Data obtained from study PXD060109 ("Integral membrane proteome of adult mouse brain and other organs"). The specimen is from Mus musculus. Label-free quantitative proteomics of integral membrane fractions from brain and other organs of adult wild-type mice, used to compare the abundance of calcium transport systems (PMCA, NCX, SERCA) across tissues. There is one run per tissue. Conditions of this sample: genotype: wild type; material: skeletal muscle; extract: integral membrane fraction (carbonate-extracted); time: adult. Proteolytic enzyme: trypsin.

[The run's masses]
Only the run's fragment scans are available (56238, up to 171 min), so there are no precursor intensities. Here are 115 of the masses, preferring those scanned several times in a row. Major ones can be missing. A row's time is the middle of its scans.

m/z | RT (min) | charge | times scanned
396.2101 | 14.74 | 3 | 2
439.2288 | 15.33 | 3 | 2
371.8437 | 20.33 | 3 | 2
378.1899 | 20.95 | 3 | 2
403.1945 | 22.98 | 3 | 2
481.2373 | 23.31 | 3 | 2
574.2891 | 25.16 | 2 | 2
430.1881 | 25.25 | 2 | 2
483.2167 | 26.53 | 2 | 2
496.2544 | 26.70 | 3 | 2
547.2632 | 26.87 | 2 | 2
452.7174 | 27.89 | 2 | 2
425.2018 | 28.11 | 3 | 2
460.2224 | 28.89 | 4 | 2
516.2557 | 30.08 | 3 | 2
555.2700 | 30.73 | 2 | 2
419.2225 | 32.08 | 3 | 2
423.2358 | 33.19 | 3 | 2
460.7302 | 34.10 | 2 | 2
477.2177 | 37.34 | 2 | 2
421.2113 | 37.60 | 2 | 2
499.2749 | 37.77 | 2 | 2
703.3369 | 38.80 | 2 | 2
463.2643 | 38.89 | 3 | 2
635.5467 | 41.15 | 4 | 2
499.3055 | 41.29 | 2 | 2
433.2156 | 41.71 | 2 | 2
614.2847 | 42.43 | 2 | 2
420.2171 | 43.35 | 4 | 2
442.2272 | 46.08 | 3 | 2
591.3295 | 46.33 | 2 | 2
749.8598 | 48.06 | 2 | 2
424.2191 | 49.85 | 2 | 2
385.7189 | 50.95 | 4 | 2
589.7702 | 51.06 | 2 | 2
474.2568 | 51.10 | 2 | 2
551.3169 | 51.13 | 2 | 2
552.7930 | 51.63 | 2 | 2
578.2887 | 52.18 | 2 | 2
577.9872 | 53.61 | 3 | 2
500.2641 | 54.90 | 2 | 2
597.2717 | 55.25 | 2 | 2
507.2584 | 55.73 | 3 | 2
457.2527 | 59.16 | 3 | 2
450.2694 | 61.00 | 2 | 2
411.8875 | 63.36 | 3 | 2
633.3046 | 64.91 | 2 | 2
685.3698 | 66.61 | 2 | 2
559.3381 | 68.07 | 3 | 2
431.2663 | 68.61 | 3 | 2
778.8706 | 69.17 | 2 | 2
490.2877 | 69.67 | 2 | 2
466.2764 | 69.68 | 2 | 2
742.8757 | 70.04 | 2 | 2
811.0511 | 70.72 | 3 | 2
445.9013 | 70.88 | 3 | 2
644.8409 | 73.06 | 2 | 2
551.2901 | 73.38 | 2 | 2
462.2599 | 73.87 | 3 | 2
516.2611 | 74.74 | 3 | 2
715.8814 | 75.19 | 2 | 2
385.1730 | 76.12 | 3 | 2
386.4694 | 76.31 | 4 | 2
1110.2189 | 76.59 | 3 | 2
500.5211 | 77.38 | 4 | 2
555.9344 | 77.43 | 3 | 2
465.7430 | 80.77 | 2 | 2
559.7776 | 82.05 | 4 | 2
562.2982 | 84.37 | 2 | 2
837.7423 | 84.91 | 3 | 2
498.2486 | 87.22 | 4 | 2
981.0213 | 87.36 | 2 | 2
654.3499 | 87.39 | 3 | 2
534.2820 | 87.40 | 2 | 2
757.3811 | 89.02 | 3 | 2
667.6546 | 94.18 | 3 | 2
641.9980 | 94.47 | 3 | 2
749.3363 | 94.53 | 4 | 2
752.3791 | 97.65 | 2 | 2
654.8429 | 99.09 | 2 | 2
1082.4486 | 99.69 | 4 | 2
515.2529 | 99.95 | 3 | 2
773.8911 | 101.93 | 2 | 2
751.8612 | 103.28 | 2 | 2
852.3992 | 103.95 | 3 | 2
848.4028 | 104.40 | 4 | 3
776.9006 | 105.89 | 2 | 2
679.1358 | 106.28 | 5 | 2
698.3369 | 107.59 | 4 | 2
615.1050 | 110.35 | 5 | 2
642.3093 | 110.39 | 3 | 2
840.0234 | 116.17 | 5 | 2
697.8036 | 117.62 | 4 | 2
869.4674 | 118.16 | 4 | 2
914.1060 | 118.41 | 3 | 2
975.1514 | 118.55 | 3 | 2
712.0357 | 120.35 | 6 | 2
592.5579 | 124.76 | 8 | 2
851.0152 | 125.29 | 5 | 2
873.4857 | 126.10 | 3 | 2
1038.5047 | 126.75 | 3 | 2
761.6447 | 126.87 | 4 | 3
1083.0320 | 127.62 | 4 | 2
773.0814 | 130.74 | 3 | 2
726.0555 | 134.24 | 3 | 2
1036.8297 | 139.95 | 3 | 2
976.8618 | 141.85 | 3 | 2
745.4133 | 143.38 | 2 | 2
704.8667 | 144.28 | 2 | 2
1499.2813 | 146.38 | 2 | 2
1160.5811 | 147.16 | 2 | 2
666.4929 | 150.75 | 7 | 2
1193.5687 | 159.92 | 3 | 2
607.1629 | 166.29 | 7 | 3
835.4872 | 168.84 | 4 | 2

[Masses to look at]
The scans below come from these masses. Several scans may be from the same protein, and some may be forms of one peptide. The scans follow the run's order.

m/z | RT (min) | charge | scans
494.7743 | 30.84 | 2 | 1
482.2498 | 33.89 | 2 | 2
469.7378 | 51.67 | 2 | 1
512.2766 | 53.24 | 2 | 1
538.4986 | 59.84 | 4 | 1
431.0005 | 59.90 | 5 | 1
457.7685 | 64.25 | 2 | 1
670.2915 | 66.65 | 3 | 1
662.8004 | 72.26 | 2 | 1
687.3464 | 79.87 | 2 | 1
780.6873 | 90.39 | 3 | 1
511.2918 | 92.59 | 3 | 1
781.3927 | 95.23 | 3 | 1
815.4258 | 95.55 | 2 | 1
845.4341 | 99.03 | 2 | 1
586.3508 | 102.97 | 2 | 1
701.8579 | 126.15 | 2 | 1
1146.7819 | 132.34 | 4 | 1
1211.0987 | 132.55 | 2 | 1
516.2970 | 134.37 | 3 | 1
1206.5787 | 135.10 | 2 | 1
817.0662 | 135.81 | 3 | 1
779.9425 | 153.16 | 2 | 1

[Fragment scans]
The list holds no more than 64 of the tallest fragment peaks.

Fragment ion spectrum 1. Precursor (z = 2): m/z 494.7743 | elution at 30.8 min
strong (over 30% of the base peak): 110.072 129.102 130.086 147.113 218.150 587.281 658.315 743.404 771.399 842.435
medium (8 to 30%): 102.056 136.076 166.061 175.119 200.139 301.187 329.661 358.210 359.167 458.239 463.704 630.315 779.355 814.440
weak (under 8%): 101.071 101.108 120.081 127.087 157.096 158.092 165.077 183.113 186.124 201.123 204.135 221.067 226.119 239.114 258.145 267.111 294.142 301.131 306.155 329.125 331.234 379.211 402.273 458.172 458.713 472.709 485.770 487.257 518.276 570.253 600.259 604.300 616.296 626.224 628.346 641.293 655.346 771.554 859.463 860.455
Peak annotations:
y1 147.113
y2 218.150
y3 331.234
y4 402.273
b3 359.167
b4 458.239
b5 587.281
b5++ 294.142
b6 658.315
b6++ 329.661
b7 771.399
b8 842.435
y1-H2O 129.102
y1-NH3 130.086
y2-H2O 200.139
y2-NH3 201.123
b5-NH3 570.253
b6-NH3 641.293
a7 743.404
a8 814.440
p-H2O++ 485.770
immonium K 101.108
immonium E 102.056
Matches:
#1 RSDVEAIAK - 99%
From: Cytochrome b-245 chaperone 1 (Cybc1, Q3TYS2)

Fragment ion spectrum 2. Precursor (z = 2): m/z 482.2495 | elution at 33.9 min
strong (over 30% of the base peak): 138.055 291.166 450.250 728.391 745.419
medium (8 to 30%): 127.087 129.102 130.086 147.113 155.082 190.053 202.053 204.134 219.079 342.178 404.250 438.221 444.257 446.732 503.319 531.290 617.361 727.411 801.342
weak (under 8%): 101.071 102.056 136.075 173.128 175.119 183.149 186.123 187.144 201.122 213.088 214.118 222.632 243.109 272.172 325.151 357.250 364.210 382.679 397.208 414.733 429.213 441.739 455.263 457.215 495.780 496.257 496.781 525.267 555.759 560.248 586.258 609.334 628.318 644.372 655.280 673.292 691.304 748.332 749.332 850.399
Peak annotations:
y1 147.113
y2 204.134
y3 291.166
y4 404.250
y5 503.319
y6 617.361
y7 745.419
y8++ 446.732
b2 219.079
b5 560.248
y1-H2O 129.102
y1-NH3 130.086
y2-H2O 186.123
y7-H2O 727.411
y7-NH3 728.391
y7-H2O++ 364.210
y8-CH4SO++ 414.733
y8-NH3++ 438.221
b2-CH4SO 155.082
b6-CH4SO 609.334
p-CH4SO++ 450.250
int(QNV) 342.178
int(QNVL) 455.263
immonium Q 101.071
Matches:
#1 AM[Oxidation]QNVLSGK - 99%
From: NADH dehydrogenase [ubiquinone] 1 alpha subcomplex subunit 2 (Ndufa2, Q9CQ75)
Likely co-fragmented peptide: ARNDESQLSPATR, charge 3, m/z 482.24; its peaks: y1 175.119, y4 444.257, b4 457.215, y5 531.290, b5 586.258, y6 644.372, b6 673.292, b7 801.342

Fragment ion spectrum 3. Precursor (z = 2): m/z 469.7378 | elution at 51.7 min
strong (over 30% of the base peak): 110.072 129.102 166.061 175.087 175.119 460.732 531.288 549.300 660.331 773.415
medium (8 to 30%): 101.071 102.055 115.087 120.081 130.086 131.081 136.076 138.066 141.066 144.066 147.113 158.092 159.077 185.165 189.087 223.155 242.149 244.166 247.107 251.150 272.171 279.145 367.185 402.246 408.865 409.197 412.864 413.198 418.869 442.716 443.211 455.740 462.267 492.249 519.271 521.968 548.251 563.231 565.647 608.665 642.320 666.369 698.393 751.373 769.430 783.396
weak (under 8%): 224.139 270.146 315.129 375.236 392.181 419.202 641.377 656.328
Peak annotations:
y1 175.119
y4 402.246
y5 531.288
y6 660.331
y7 773.415
b1 166.061
b2 279.145
y1-NH3 158.092
y6-H2O 642.320
a1 138.066
a2 251.150
p-H2O++ 460.732
immonium E 102.055
immonium H 110.072
Matches:
#1 [Formyl]-HIEEGLGR - 85%
From: Mitofusin-2 (Mfn2, Q80U63)

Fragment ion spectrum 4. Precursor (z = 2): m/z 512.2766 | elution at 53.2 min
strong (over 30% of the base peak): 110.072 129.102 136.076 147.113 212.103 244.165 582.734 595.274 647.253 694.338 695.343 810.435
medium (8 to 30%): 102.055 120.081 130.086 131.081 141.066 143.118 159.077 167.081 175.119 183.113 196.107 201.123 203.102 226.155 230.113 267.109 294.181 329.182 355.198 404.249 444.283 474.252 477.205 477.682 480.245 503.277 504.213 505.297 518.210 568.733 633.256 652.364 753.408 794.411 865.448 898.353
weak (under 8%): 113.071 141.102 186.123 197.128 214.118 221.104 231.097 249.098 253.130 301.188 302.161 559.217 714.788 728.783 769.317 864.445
Peak annotations:
y1 147.113
y4 404.249
y5 505.297
y6 652.364
y7 753.408
y8 810.435
b2 214.118
y1-H2O 129.102
y1-NH3 130.086
b2-H2O 196.107
b3-H2O 253.130
a2 186.123
immonium F 120.081
Matches:
#1 [Formyl]-GKGTFTSGLK - 70%
#2 GK[Formyl]GTFTSGLK - 10%
These differ only in where the modification sits.
From: Succinate--CoA ligase [ADP-forming] subunit beta, mitochondrial (Sucla2, Q9Z2I9)

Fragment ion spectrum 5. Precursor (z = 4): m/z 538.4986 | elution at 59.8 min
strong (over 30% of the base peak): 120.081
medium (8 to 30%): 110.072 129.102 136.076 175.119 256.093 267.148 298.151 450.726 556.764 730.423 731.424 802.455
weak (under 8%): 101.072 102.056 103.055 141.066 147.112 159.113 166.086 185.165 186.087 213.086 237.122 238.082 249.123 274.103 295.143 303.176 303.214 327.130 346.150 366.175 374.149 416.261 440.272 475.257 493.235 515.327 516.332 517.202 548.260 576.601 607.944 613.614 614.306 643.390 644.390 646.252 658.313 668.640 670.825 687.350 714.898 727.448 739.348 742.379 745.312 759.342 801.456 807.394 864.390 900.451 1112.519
Peak annotations:
y1 147.112
y2 303.214
y3 440.272
y5 742.379
y7 900.451
y7++ 450.726
y9 1112.519
y9++ 556.764
y11++ 670.825
y12++ 739.348
y12+++ 493.235
y14++ 864.390
y14+++ 576.601
y16+++ 668.640
b2 295.143
y1-H2O 129.102
y9-NH3++ 548.260
a2 267.148
int(PD) 213.086
int(DGT-H2O) 256.093
int(DGT) 274.103
int(HEV) 366.175
int(ESYH) 517.202
immonium Q 101.072
immonium E 102.056
immonium H 110.072
immonium F 120.081
immonium Y 136.076
Matches:
#1 FFESYHEVPDGTQC[Propionamide]HRK - 75%
From: NADH dehydrogenase [ubiquinone] 1 alpha subcomplex subunit 11 (Ndufa11, G5E814), if the peptide is right

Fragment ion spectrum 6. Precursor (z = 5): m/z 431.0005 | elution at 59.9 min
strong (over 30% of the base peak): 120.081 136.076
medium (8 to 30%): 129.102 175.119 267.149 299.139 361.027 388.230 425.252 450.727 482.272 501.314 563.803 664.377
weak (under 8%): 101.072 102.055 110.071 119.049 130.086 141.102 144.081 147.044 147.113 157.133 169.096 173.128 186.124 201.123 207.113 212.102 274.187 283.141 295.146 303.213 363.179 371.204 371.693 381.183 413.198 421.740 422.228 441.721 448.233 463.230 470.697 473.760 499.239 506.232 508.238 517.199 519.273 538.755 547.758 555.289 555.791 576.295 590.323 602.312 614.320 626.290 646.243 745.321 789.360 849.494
Peak annotations:
y1 147.113
y2 303.213
y4 614.320
y5++ 371.693
y7++ 450.727
y8++ 508.238
b2 295.146
b7++ 470.697
y1-H2O 129.102
y1-NH3 130.086
y5-NH3++ 363.179
y7-H2O++ 441.721
y8-H2O++ 499.239
y9-H2O++ 547.758
a2 267.149
int(HEVP) 463.230
immonium Q 101.072
immonium E 102.055
immonium H 110.071
immonium F 120.081
immonium Y 136.076
Matches:
#1 FFESYHEVPDGTQC[Propionamide]HRK - 75%
From: NADH dehydrogenase [ubiquinone] 1 alpha subcomplex subunit 11 (Ndufa11, G5E814), if the peptide is right

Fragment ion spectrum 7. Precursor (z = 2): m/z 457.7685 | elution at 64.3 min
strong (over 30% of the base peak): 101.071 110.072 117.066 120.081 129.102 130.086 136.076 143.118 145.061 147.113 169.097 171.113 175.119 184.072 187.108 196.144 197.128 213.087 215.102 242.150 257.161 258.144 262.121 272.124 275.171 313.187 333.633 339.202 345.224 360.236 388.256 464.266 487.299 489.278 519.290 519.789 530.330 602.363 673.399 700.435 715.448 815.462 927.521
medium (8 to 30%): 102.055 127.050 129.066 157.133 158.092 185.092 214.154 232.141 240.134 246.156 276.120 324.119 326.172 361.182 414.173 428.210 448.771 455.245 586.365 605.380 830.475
Peak annotations:
y1 147.113
y2 275.171
y3 388.256
y5 530.330
y7 700.435
y8 815.462
b2 215.102
b3 272.124
y1-H2O 129.102
y1-NH3 130.086
y2-H2O 257.161
y2-NH3 258.144
a2 187.108
int(GLA) 242.150
int(ALQ) 313.187
immonium Q 101.071
Matches:
#1 VDGLAALQK - 99%
From: Solute carrier family 25 member 35 (Slc25a35, Q5SWT3)
Likely co-fragmented peptide: GSGLQPDLIEGRK, charge 3, m/z 457.25; its peaks: b2 145.061, y3 360.236, y4 489.278, y5 602.363, y6 715.448, y7 830.475, y8 927.521

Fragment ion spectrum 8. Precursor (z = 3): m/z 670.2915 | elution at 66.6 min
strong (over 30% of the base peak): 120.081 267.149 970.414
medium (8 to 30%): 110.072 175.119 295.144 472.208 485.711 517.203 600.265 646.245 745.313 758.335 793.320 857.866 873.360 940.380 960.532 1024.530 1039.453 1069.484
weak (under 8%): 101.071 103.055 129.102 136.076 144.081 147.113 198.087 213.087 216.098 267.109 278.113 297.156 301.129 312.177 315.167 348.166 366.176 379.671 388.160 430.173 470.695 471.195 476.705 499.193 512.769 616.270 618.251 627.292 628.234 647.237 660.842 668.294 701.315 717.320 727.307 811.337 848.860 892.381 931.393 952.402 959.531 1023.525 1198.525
Peak annotations:
y1 175.119
y2 312.177
y3 472.208
y4 600.265
y5 701.315
y6 758.335
y6++ 379.671
y7 873.360
y8 970.414
y8++ 485.711
y9 1069.484
y10 1198.525
y11++ 668.294
y14++ 857.866
y15++ 931.393
b2 295.144
b6 811.337
b7 940.380
b7++ 470.695
b8 1039.453
y8-H2O 952.402
y8-H2O++ 476.705
y14-H2O++ 848.860
a2 267.149
int(PD) 213.087
int(HE) 267.109
int(YH) 301.129
int(HEV-H2O) 348.166
int(HEV) 366.176
int(SYH) 388.160
int(YHE) 430.173
int(ESYH) 517.203
immonium Q 101.071
immonium H 110.072
immonium F 120.081
immonium Y 136.076
b7++ M+1 471.195
Matches:
#1 FFESYHEVPDGTQC[Carbamidomethyl]HR - 99%
From: NADH dehydrogenase [ubiquinone] 1 alpha subcomplex subunit 11 (Ndufa11, G5E814)

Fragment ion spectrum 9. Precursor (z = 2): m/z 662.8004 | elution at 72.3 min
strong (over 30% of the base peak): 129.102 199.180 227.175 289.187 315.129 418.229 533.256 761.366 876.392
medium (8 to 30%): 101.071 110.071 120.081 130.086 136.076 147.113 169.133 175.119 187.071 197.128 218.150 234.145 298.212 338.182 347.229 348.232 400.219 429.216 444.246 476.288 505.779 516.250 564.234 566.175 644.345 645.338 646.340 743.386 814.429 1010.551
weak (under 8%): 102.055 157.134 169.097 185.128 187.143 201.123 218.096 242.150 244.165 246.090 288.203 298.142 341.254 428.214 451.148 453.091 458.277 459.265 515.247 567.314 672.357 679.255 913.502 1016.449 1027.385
Peak annotations:
y1 147.113
y2 218.150
y3 289.187
y4 418.229
y5 533.256
y6 646.340
y7 761.366
y8 876.392
y9 1027.385
b2 227.175
b3 298.212
b5 564.234
b6 679.255
y1-H2O 129.102
y1-NH3 130.086
y2-NH3 201.123
y4-H2O 400.219
y5-H2O 515.247
a2 199.180
int(LA-CO) 157.134
int(LA) 185.128
int(LAC[Trioxidation]D) 451.148
int(AC[Trioxidation]DD) 453.091
immonium E 102.055
Matches:
#1 ILAC[Trioxidation]DDLDEAAK - 90%
From: Succinate--CoA ligase [ADP-forming] subunit beta, mitochondrial (Sucla2, Q9Z2I9)

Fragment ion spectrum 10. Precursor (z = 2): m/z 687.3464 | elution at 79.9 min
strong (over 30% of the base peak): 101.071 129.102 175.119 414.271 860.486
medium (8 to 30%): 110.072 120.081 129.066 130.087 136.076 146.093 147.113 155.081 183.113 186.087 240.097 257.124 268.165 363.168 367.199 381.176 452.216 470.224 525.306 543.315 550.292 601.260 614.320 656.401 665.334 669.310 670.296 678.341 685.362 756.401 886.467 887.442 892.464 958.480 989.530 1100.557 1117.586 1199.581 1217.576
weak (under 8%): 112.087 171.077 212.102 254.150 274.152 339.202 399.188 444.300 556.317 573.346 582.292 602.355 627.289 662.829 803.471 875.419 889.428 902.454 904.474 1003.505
Peak annotations:
y1 175.119
y3 444.300
y4 573.346
y7 904.474
y10++ 582.292
b4 399.188
b5 470.224
b6 601.260
b11 1199.581
y4-NH3 556.317
y5-NH3 685.362
y6-NH3 756.401
y7-H2O 886.467
y7-NH3 887.442
y8-NH3 958.480
b4-H2O 381.176
b5-H2O 452.216
a2 183.113
p-H2O++ 678.341
immonium Q 101.071
immonium R-NH3 112.087
Matches:
#1 [Gln->pyro-Glu]-QVSTAMAEEIRR - 99%
From: Mitofusin-2 (Mfn2, Q80U63)

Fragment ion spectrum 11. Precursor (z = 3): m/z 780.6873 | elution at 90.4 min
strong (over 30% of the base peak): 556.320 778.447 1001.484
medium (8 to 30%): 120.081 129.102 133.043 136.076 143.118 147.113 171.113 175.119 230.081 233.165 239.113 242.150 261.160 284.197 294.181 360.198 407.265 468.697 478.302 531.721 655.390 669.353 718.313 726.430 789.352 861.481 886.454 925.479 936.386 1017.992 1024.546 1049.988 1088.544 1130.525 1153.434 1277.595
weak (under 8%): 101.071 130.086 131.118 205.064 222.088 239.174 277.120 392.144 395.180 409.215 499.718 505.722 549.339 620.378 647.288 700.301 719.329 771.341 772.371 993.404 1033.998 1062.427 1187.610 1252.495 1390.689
Peak annotations:
y1 147.113
y2 294.181
y3 407.265
y4 478.302
y5 549.339
y6 620.378
y8 778.447
y9 925.479
y10 1088.544
y11 1187.610
b2 239.113
b7 718.313
b8 789.352
b8++ 395.180
b9 936.386
b9++ 468.697
b10 993.404
b11 1153.434
y1-H2O 129.102
y1-NH3 130.086
y9-CH4SO 861.481
y10-CH4SO 1024.546
b7-H2O 700.301
b8-H2O 771.341
immonium F 120.081
immonium C(cam) 133.043
immonium Y 136.076
Matches:
#1 THSYGTAAM[Oxidation]GC[Carbamidomethyl]VYM[Oxidation]GTAAALFK - 99%
From: NADH dehydrogenase [ubiquinone] 1 alpha subcomplex subunit 11 (Ndufa11, G5E814)

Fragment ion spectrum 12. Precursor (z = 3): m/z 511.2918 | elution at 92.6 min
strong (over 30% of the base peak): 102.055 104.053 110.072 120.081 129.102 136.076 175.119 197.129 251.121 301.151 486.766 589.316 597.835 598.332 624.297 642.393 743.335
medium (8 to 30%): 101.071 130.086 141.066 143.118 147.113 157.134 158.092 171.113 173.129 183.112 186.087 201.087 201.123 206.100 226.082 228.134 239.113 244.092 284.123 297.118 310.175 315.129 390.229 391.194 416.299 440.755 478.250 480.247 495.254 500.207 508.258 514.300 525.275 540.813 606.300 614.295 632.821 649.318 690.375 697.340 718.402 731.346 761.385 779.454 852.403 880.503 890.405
Peak annotations:
y1 147.113
y3 416.299
y5 642.393
y6 779.454
y6++ 390.229
y7 880.503
y7++ 440.755
y9++ 540.813
y10++ 597.835
y1-H2O 129.102
y1-NH3 130.086
y10-NH3++ 589.316
a2 197.129
immonium Q 101.071
immonium E 102.055
immonium H 110.072
y10++ M+1 598.332
Matches:
#1 [Gln->pyro-Glu]-QLLNSITHPEIRK - 99%
From: Dephospho-CoA kinase domain-containing protein (Dcakd, Q8BHC4)

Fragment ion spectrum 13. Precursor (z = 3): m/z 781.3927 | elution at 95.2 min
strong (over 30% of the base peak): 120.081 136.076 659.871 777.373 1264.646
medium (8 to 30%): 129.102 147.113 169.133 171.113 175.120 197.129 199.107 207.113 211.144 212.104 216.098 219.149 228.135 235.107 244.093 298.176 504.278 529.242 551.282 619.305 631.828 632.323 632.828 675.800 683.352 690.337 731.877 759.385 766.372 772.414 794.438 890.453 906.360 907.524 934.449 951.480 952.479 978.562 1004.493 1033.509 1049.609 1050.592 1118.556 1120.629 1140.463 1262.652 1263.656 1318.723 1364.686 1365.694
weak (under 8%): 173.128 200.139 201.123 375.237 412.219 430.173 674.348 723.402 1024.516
Peak annotations:
y1 175.120
y3 375.237
y4 504.278
y5 619.305
y6 690.337
y7 777.373
y8 890.453
y9 1004.493
y10 1118.556
y17++ 952.479
b2 235.107
b9 1024.516
a2 207.113
immonium F 120.081
immonium Y 136.076
Matches:
#1 YAFGQEKTVSLNNLSADEVTR - 99%
From: NADH dehydrogenase [ubiquinone] 1 alpha subcomplex subunit 2 (Ndufa2, Q9CQ75)

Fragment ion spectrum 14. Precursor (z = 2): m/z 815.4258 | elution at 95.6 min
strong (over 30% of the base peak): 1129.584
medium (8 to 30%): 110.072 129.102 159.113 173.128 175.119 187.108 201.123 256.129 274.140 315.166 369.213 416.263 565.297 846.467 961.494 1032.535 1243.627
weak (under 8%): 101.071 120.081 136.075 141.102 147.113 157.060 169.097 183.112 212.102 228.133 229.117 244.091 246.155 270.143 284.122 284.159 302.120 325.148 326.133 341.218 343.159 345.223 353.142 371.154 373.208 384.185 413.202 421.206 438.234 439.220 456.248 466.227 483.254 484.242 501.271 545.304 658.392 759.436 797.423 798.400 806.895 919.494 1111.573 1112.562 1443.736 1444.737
Peak annotations:
y1 175.119
y2 246.155
y3 345.223
y4 416.263
y5 545.304
y6 658.392
y7 759.436
y8 846.467
y9 961.494
y10 1032.535
y11 1129.584
y11++ 565.297
y12 1243.627
y14 1443.736
b2 187.108
b3 274.140
b5 501.271
y11-H2O 1111.573
y11-NH3 1112.562
b2-H2O 169.097
b3-H2O 256.129
b4-H2O 369.213
b5-H2O 483.254
b5-NH3 484.242
a2 159.113
int(SL-CO) 173.128
int(SL-H2O) 183.112
int(SL) 201.123
int(NP) 212.102
int(LN) 228.133
int(PAD) 284.122
int(SLN) 315.166
int(PADS) 371.154
y14 M+1 1444.737
Matches:
#1 SVSLNPADSTLEAVAR - 99%
From: NADH dehydrogenase [ubiquinone] 1 alpha subcomplex subunit 11 (Ndufa11, G5E814)

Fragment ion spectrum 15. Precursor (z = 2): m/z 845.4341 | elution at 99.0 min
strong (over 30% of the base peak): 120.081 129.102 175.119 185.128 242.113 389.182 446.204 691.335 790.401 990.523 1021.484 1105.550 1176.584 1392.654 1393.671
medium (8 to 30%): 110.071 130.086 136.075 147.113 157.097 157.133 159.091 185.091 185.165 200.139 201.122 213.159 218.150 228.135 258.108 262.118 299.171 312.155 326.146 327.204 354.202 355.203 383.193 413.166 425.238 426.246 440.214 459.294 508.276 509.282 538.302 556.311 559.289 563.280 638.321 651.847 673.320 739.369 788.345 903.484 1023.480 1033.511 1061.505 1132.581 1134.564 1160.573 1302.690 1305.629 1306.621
Peak annotations:
y1 175.119
y5 563.280
y6 691.335
y7 790.401
y8 903.484
y9 990.523
y10 1105.550
y11 1176.584
y12 1305.629
y13 1392.654
b2 185.128
y6-H2O 673.320
a2 157.133
y12 M+1 1306.621
Matches:
#1 LALSEADSLVQSDVSR - 99%
From: Mitochondrial import inner membrane translocase subunit Tim29 (Timm29, Q8BGX2)

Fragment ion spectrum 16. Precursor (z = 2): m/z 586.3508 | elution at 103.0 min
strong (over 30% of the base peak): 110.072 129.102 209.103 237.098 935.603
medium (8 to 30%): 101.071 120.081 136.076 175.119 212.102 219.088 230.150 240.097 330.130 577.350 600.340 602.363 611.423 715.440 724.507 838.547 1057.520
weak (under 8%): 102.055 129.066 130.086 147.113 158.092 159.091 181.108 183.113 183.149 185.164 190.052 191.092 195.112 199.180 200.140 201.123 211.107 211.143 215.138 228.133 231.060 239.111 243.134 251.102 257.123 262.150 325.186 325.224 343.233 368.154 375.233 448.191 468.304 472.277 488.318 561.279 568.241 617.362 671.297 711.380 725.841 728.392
Peak annotations:
y1 175.119
y5 611.423
y6 724.507
y7 838.547
y8 935.603
y8++ 468.304
b2 237.098
b4 448.191
b5 561.279
y1-NH3 158.092
b2-H2O 219.088
a2 209.103
p-H2O++ 577.350
int(LP-CO) 183.149
int(NL-CO) 200.140
int(LP) 211.143
int(PN) 212.102
int(NL) 228.133
int(PNL) 325.186
immonium H 110.072
Matches:
#1 [Formyl]-AHPNLPILIR - 65%
From: NADH dehydrogenase [ubiquinone] 1 alpha subcomplex subunit 2 (Ndufa2, Q9CQ75), if the peptide is right

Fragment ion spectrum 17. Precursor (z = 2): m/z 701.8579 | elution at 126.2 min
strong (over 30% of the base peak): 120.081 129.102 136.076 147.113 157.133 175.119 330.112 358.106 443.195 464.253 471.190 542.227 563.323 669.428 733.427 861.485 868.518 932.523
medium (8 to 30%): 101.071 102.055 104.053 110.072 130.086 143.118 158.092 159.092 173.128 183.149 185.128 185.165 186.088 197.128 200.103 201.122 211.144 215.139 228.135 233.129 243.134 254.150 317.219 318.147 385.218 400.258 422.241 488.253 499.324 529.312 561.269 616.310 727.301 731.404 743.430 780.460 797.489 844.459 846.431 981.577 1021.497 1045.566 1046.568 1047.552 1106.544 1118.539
Peak annotations:
y1 147.113
y3 317.219
y4 464.253
y5 563.323
y7 733.427
y8 861.485
y9 932.523
b3 358.106
b4 471.190
b5 542.227
b7 727.301
y1-H2O 129.102
y1-NH3 130.086
y4-CH4SO 400.258
y5-CH4SO 499.324
y7-CH4SO 669.428
y8-CH4SO 797.489
y8-NH3 844.459
y9-CH4SO 868.518
a3 330.112
a4 443.195
int(VM[Oxidation]A) 318.147
immonium Q 101.071
immonium M 104.053
Matches:
#1 C[Pyro-carbamidomethyl]DVIAQGIVM[Oxidation]AVK - 70%
From: Succinate--CoA ligase [ADP-forming] subunit beta, mitochondrial (Sucla2, Q9Z2I9), if the peptide is right

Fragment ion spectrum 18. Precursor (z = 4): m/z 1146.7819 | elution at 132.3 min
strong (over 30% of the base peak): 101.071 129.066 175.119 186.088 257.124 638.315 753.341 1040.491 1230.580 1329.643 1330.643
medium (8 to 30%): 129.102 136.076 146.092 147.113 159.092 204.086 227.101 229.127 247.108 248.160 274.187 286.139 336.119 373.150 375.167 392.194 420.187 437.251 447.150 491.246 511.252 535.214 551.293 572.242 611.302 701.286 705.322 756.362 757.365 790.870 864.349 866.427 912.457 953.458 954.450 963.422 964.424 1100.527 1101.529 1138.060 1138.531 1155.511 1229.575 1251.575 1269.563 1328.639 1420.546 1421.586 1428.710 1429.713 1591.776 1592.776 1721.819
Peak annotations: none made
Matches: unknown
Several fragments fit a peptide of similar m/z: WGEAGAEYVVESTGVFTTMEK, charge 2, m/z 1146.03; its peaks: y1 147.113, b3 373.150, b7 701.286, y6 756.362, b8 864.349, b9 963.422, y10 1100.527, y11 1229.575, y12 1328.639

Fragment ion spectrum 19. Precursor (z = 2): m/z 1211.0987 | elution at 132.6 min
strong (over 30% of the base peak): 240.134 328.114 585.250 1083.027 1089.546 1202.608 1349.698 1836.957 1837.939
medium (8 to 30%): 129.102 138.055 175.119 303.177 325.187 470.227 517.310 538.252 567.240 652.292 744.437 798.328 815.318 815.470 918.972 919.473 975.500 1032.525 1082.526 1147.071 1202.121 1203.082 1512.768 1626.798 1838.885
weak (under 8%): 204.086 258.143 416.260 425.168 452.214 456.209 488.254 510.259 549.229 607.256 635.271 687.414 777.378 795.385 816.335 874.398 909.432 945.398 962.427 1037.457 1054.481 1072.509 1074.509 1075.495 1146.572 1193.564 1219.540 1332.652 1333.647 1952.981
Peak annotations:
y1 175.119
y3 303.177
y4 416.260
y5 517.310
y7 687.414
y8 744.437
y9 815.470
y10 975.500
y11 1032.525
y12 1089.546
y14 1349.698
y15 1512.768
y16 1626.798
y18 1836.957
y18++ 918.972
y21++ 1082.526
y22++ 1146.572
b2 258.143
b4 470.227
b5 585.250
b7 795.385
b8 909.432
b9 1072.509
b10 1219.540
b11 1332.652
b2-H2O 240.134
b4-H2O 452.214
b5-H2O 567.240
b7-H2O 777.378
b9-H2O 1054.481
int(PLN) 325.187
int(PDD) 328.114
int(PDDP) 425.168
int(KPDD) 456.209
int(PDDPL) 538.252
int(PDDPLN) 652.292
y18++ M+1 919.473
y21++ M+1 1083.027
y22++ M+1 1147.071
b11 M+1 1333.647
Matches:
#1 EKPDDPLNYFIGGC[Carbamidomethyl]AGGLTLGAR - 99%
From: NADH dehydrogenase [ubiquinone] 1 alpha subcomplex subunit 11 (Ndufa11, G5E814)

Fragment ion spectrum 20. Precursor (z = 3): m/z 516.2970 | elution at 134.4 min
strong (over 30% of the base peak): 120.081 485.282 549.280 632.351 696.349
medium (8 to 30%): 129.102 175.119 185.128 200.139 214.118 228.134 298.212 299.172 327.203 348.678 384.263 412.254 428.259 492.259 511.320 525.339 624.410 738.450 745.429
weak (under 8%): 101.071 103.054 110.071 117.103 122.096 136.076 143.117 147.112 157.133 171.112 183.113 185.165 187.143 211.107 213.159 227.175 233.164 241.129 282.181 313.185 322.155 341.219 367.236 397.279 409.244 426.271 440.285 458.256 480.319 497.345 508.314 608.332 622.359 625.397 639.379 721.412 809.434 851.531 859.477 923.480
Peak annotations:
y1 175.119
y2 322.155
y4 492.259
y5 549.280
y6 696.349
y6++ 348.678
y7 809.434
y8 923.480
b2 228.134
b3 299.172
b4 412.254
b5 525.339
b6 624.410
b7 738.450
b8 851.531
y4-CH4SO 428.259
y5-CH4SO 485.282
y6-CH4SO 632.351
y8-CH4SO 859.477
b2-NH3 211.107
b5-NH3 508.314
a2 200.139
a4 384.263
a5 497.345
int(GI-CO) 143.117
int(AI-CO) 157.133
int(GI) 171.112
int(AI) 185.128
int(LV-CO) 185.165
int(LV) 213.159
int(VN) 214.118
int(IL) 227.175
int(AIL) 298.212
int(QAI) 313.185
int(LVN) 327.203
int(AILV) 397.279
int(QAIL) 426.271
int(ILVN) 440.285
immonium Q 101.071
immonium F 120.081
Matches:
#1 VQAILVNIFGGIM[Oxidation]R - 99%
From: Succinate--CoA ligase [ADP-forming] subunit beta, mitochondrial (Sucla2, Q9Z2I9)

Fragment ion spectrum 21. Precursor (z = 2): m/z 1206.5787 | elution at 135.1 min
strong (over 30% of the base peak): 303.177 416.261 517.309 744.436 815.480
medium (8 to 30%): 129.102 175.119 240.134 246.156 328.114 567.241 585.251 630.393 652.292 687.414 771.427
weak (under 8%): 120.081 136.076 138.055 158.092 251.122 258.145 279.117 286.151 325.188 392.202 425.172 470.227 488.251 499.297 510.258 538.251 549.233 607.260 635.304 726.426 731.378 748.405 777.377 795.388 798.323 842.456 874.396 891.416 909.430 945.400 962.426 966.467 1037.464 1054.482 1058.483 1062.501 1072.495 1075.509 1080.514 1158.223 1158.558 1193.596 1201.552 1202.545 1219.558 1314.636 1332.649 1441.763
Against scan 19, the neutral mass is about 9.04 Da lighter. Shared peaks include that scan's b11, y1, y3, y4, y5, y7, y8 and y9. Moved by the same mass: scan 19's y10 to 966.467, y12 to 1080.514.
Peak annotations:
y1 175.119
y2 246.156
y3 303.177
y4 416.261
y5 517.309
y6 630.393
y7 687.414
y8 744.436
y9 815.480
y10 966.467
y12 1080.514
y13 1193.596
b2 258.145
b4 470.227
b5 585.251
b7 795.388
b8 909.430
b9 1072.495
b10 1219.558
b11 1332.649
y1-NH3 158.092
y3-NH3 286.151
y5-H2O 499.297
y8-H2O 726.426
y12-H2O 1062.501
b2-H2O 240.134
b5-H2O 567.241
b7-H2O 777.377
b8-H2O 891.416
b9-H2O 1054.482
b10-H2O 1201.552
b10-NH3 1202.545
b11-H2O 1314.636
int(PLN) 325.188
int(PDD) 328.114
int(PLNY) 488.251
int(PDDPL) 538.251
int(PDDPLN) 652.292
int(PLNYFI) 748.405
immonium F 120.081
immonium Y 136.076
Matches:
#1 EKPDDPLNYFIGGC[Trioxidation]AGGLTLGAR - 90%
From: NADH dehydrogenase [ubiquinone] 1 alpha subcomplex subunit 11 (Ndufa11, G5E814)

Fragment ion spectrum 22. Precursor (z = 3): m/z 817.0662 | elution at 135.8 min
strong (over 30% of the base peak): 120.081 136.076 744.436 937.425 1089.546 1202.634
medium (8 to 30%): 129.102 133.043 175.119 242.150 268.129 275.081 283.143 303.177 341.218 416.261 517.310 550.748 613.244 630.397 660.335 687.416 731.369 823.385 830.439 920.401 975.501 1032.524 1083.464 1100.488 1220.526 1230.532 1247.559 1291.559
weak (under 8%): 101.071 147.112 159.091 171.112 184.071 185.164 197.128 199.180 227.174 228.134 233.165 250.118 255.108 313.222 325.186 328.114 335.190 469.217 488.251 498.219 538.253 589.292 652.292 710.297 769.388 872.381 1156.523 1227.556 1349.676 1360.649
Against scan 19, the neutral mass is about 27.99 Da heavier. Shared peaks include that scan's y3, y4, y5, y7, y8, y10, y11 and y12. Shifted by that mass: scan 19's b4 to 498.219, b5 to 613.244, b7 to 823.385, b8 to 937.425, b9 to 1100.488.
Peak annotations:
y1 175.119
y3 303.177
y4 416.261
y5 517.310
y6 630.397
y7 687.416
y8 744.436
y10 975.501
y10++ 488.251
y11 1032.524
y12 1089.546
y13 1202.634
b4 498.219
b5 613.244
b6 710.297
b7 823.385
b8 937.425
b8++ 469.217
b9 1100.488
b9++ 550.748
b10 1247.559
b11 1360.649
b2-H2O 268.129
b8-NH3 920.401
b9-NH3 1083.464
b10-NH3 1230.532
int(IG) 171.112
int(LN) 228.134
int(LGA) 242.150
int(GGC[Carbamidomethyl]) 275.081
int(PLN) 325.186
int(PDD) 328.114
int(PDDPL) 538.253
int(PDDPLN) 652.292
immonium F 120.081
immonium C(cam) 133.043
immonium Y 136.076
Matches:
#1 [Formyl]-EKPDDPLNYFIGGC[Carbamidomethyl]AGGLTLGAR - 85%
From: NADH dehydrogenase [ubiquinone] 1 alpha subcomplex subunit 11 (Ndufa11, G5E814)

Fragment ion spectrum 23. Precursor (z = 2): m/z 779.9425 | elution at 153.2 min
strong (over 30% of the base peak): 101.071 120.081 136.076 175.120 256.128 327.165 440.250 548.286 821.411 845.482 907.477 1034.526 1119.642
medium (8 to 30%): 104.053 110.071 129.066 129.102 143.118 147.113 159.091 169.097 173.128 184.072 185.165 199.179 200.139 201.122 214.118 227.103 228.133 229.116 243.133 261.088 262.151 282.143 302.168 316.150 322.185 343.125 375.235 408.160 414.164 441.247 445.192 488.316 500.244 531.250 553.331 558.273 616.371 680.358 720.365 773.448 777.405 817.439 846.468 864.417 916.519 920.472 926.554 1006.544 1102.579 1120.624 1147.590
Peak annotations:
y1 175.120
y6 680.358
y8 907.477
y9 1006.544
y10 1119.642
b2 256.128
b3 327.165
b4 440.250
b5 553.331
a2 228.133
immonium Q 101.071
immonium M 104.053
immonium F 120.081
Matches:
#1 [Formyl]-VQAILVNIFGGIMR - 90%
From: Succinate--CoA ligase [ADP-forming] subunit beta, mitochondrial (Sucla2, Q9Z2I9)

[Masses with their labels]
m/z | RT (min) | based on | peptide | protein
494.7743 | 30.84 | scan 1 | RSDVEAIAK | Cybc1
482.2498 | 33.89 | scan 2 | AM[Oxidation]QNVLSGK | Ndufa2
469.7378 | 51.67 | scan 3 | [Formyl]-HIEEGLGR | Mfn2
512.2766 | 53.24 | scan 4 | [Formyl]-GKGTFTSGLK (site uncertain) | Sucla2
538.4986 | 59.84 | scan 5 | FFESYHEVPDGTQC[Propionamide]HRK (uncertain) | Ndufa11, if the peptide is right
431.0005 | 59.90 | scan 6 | FFESYHEVPDGTQC[Propionamide]HRK (uncertain) | Ndufa11, if the peptide is right
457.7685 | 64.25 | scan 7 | VDGLAALQK | Slc25a35
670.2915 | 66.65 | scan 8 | FFESYHEVPDGTQC[Carbamidomethyl]HR | Ndufa11
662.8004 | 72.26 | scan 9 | ILAC[Trioxidation]DDLDEAAK | Sucla2
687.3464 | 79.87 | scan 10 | [Gln->pyro-Glu]-QVSTAMAEEIRR | Mfn2
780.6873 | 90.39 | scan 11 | THSYGTAAM[Oxidation]GC[Carbamidomethyl]VYM[Oxidation]GTAAALFK | Ndufa11
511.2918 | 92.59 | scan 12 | [Gln->pyro-Glu]-QLLNSITHPEIRK | Dcakd
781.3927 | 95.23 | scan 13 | YAFGQEKTVSLNNLSADEVTR | Ndufa2
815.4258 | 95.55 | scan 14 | SVSLNPADSTLEAVAR | Ndufa11
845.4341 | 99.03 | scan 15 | LALSEADSLVQSDVSR | Timm29
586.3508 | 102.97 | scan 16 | [Formyl]-AHPNLPILIR (uncertain) | Ndufa2, if the peptide is right
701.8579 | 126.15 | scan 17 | C[Pyro-carbamidomethyl]DVIAQGIVM[Oxidation]AVK (uncertain) | Sucla2, if the peptide is right
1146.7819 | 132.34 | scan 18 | no label | -
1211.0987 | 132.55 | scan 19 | EKPDDPLNYFIGGC[Carbamidomethyl]AGGLTLGAR | Ndufa11
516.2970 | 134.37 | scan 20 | VQAILVNIFGGIM[Oxidation]R | Sucla2
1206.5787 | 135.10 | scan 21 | EKPDDPLNYFIGGC[Trioxidation]AGGLTLGAR | Ndufa11
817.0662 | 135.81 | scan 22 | [Formyl]-EKPDDPLNYFIGGC[Carbamidomethyl]AGGLTLGAR | Ndufa11
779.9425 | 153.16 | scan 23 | [Formyl]-VQAILVNIFGGIMR | Sucla2

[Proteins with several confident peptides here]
- Scans 2 and 13: 2 peptides of NADH dehydrogenase [ubiquinone] 1 alpha subcomplex subunit 2 (Ndufa2, Q9CQ75). These scans cover residues 69-98 of its 99 residues. Scan 16 may belong here too.
- Scans 3 and 10: 2 peptides of Mitofusin-2 (Mfn2, Q80U63). These scans cover residues 429-440 and 469-476 of its 757 residues.
- Scans 4, 9, 20 and 23: 3 peptides of Succinate--CoA ligase [ADP-forming] subunit beta, mitochondrial (Sucla2, Q9Z2I9). These scans cover residues 107-116, 370-383 and 427-438 of its 463 residues. Scan 17 may belong here too.
- Scans 8, 11, 14, 19, 21 and 22: 4 peptides of NADH dehydrogenase [ubiquinone] 1 alpha subcomplex subunit 11 (Ndufa11, G5E814). These scans cover residues 7-22, 42-57 and 84-128 of its 143 residues. Scans 5 and 6 may belong here too.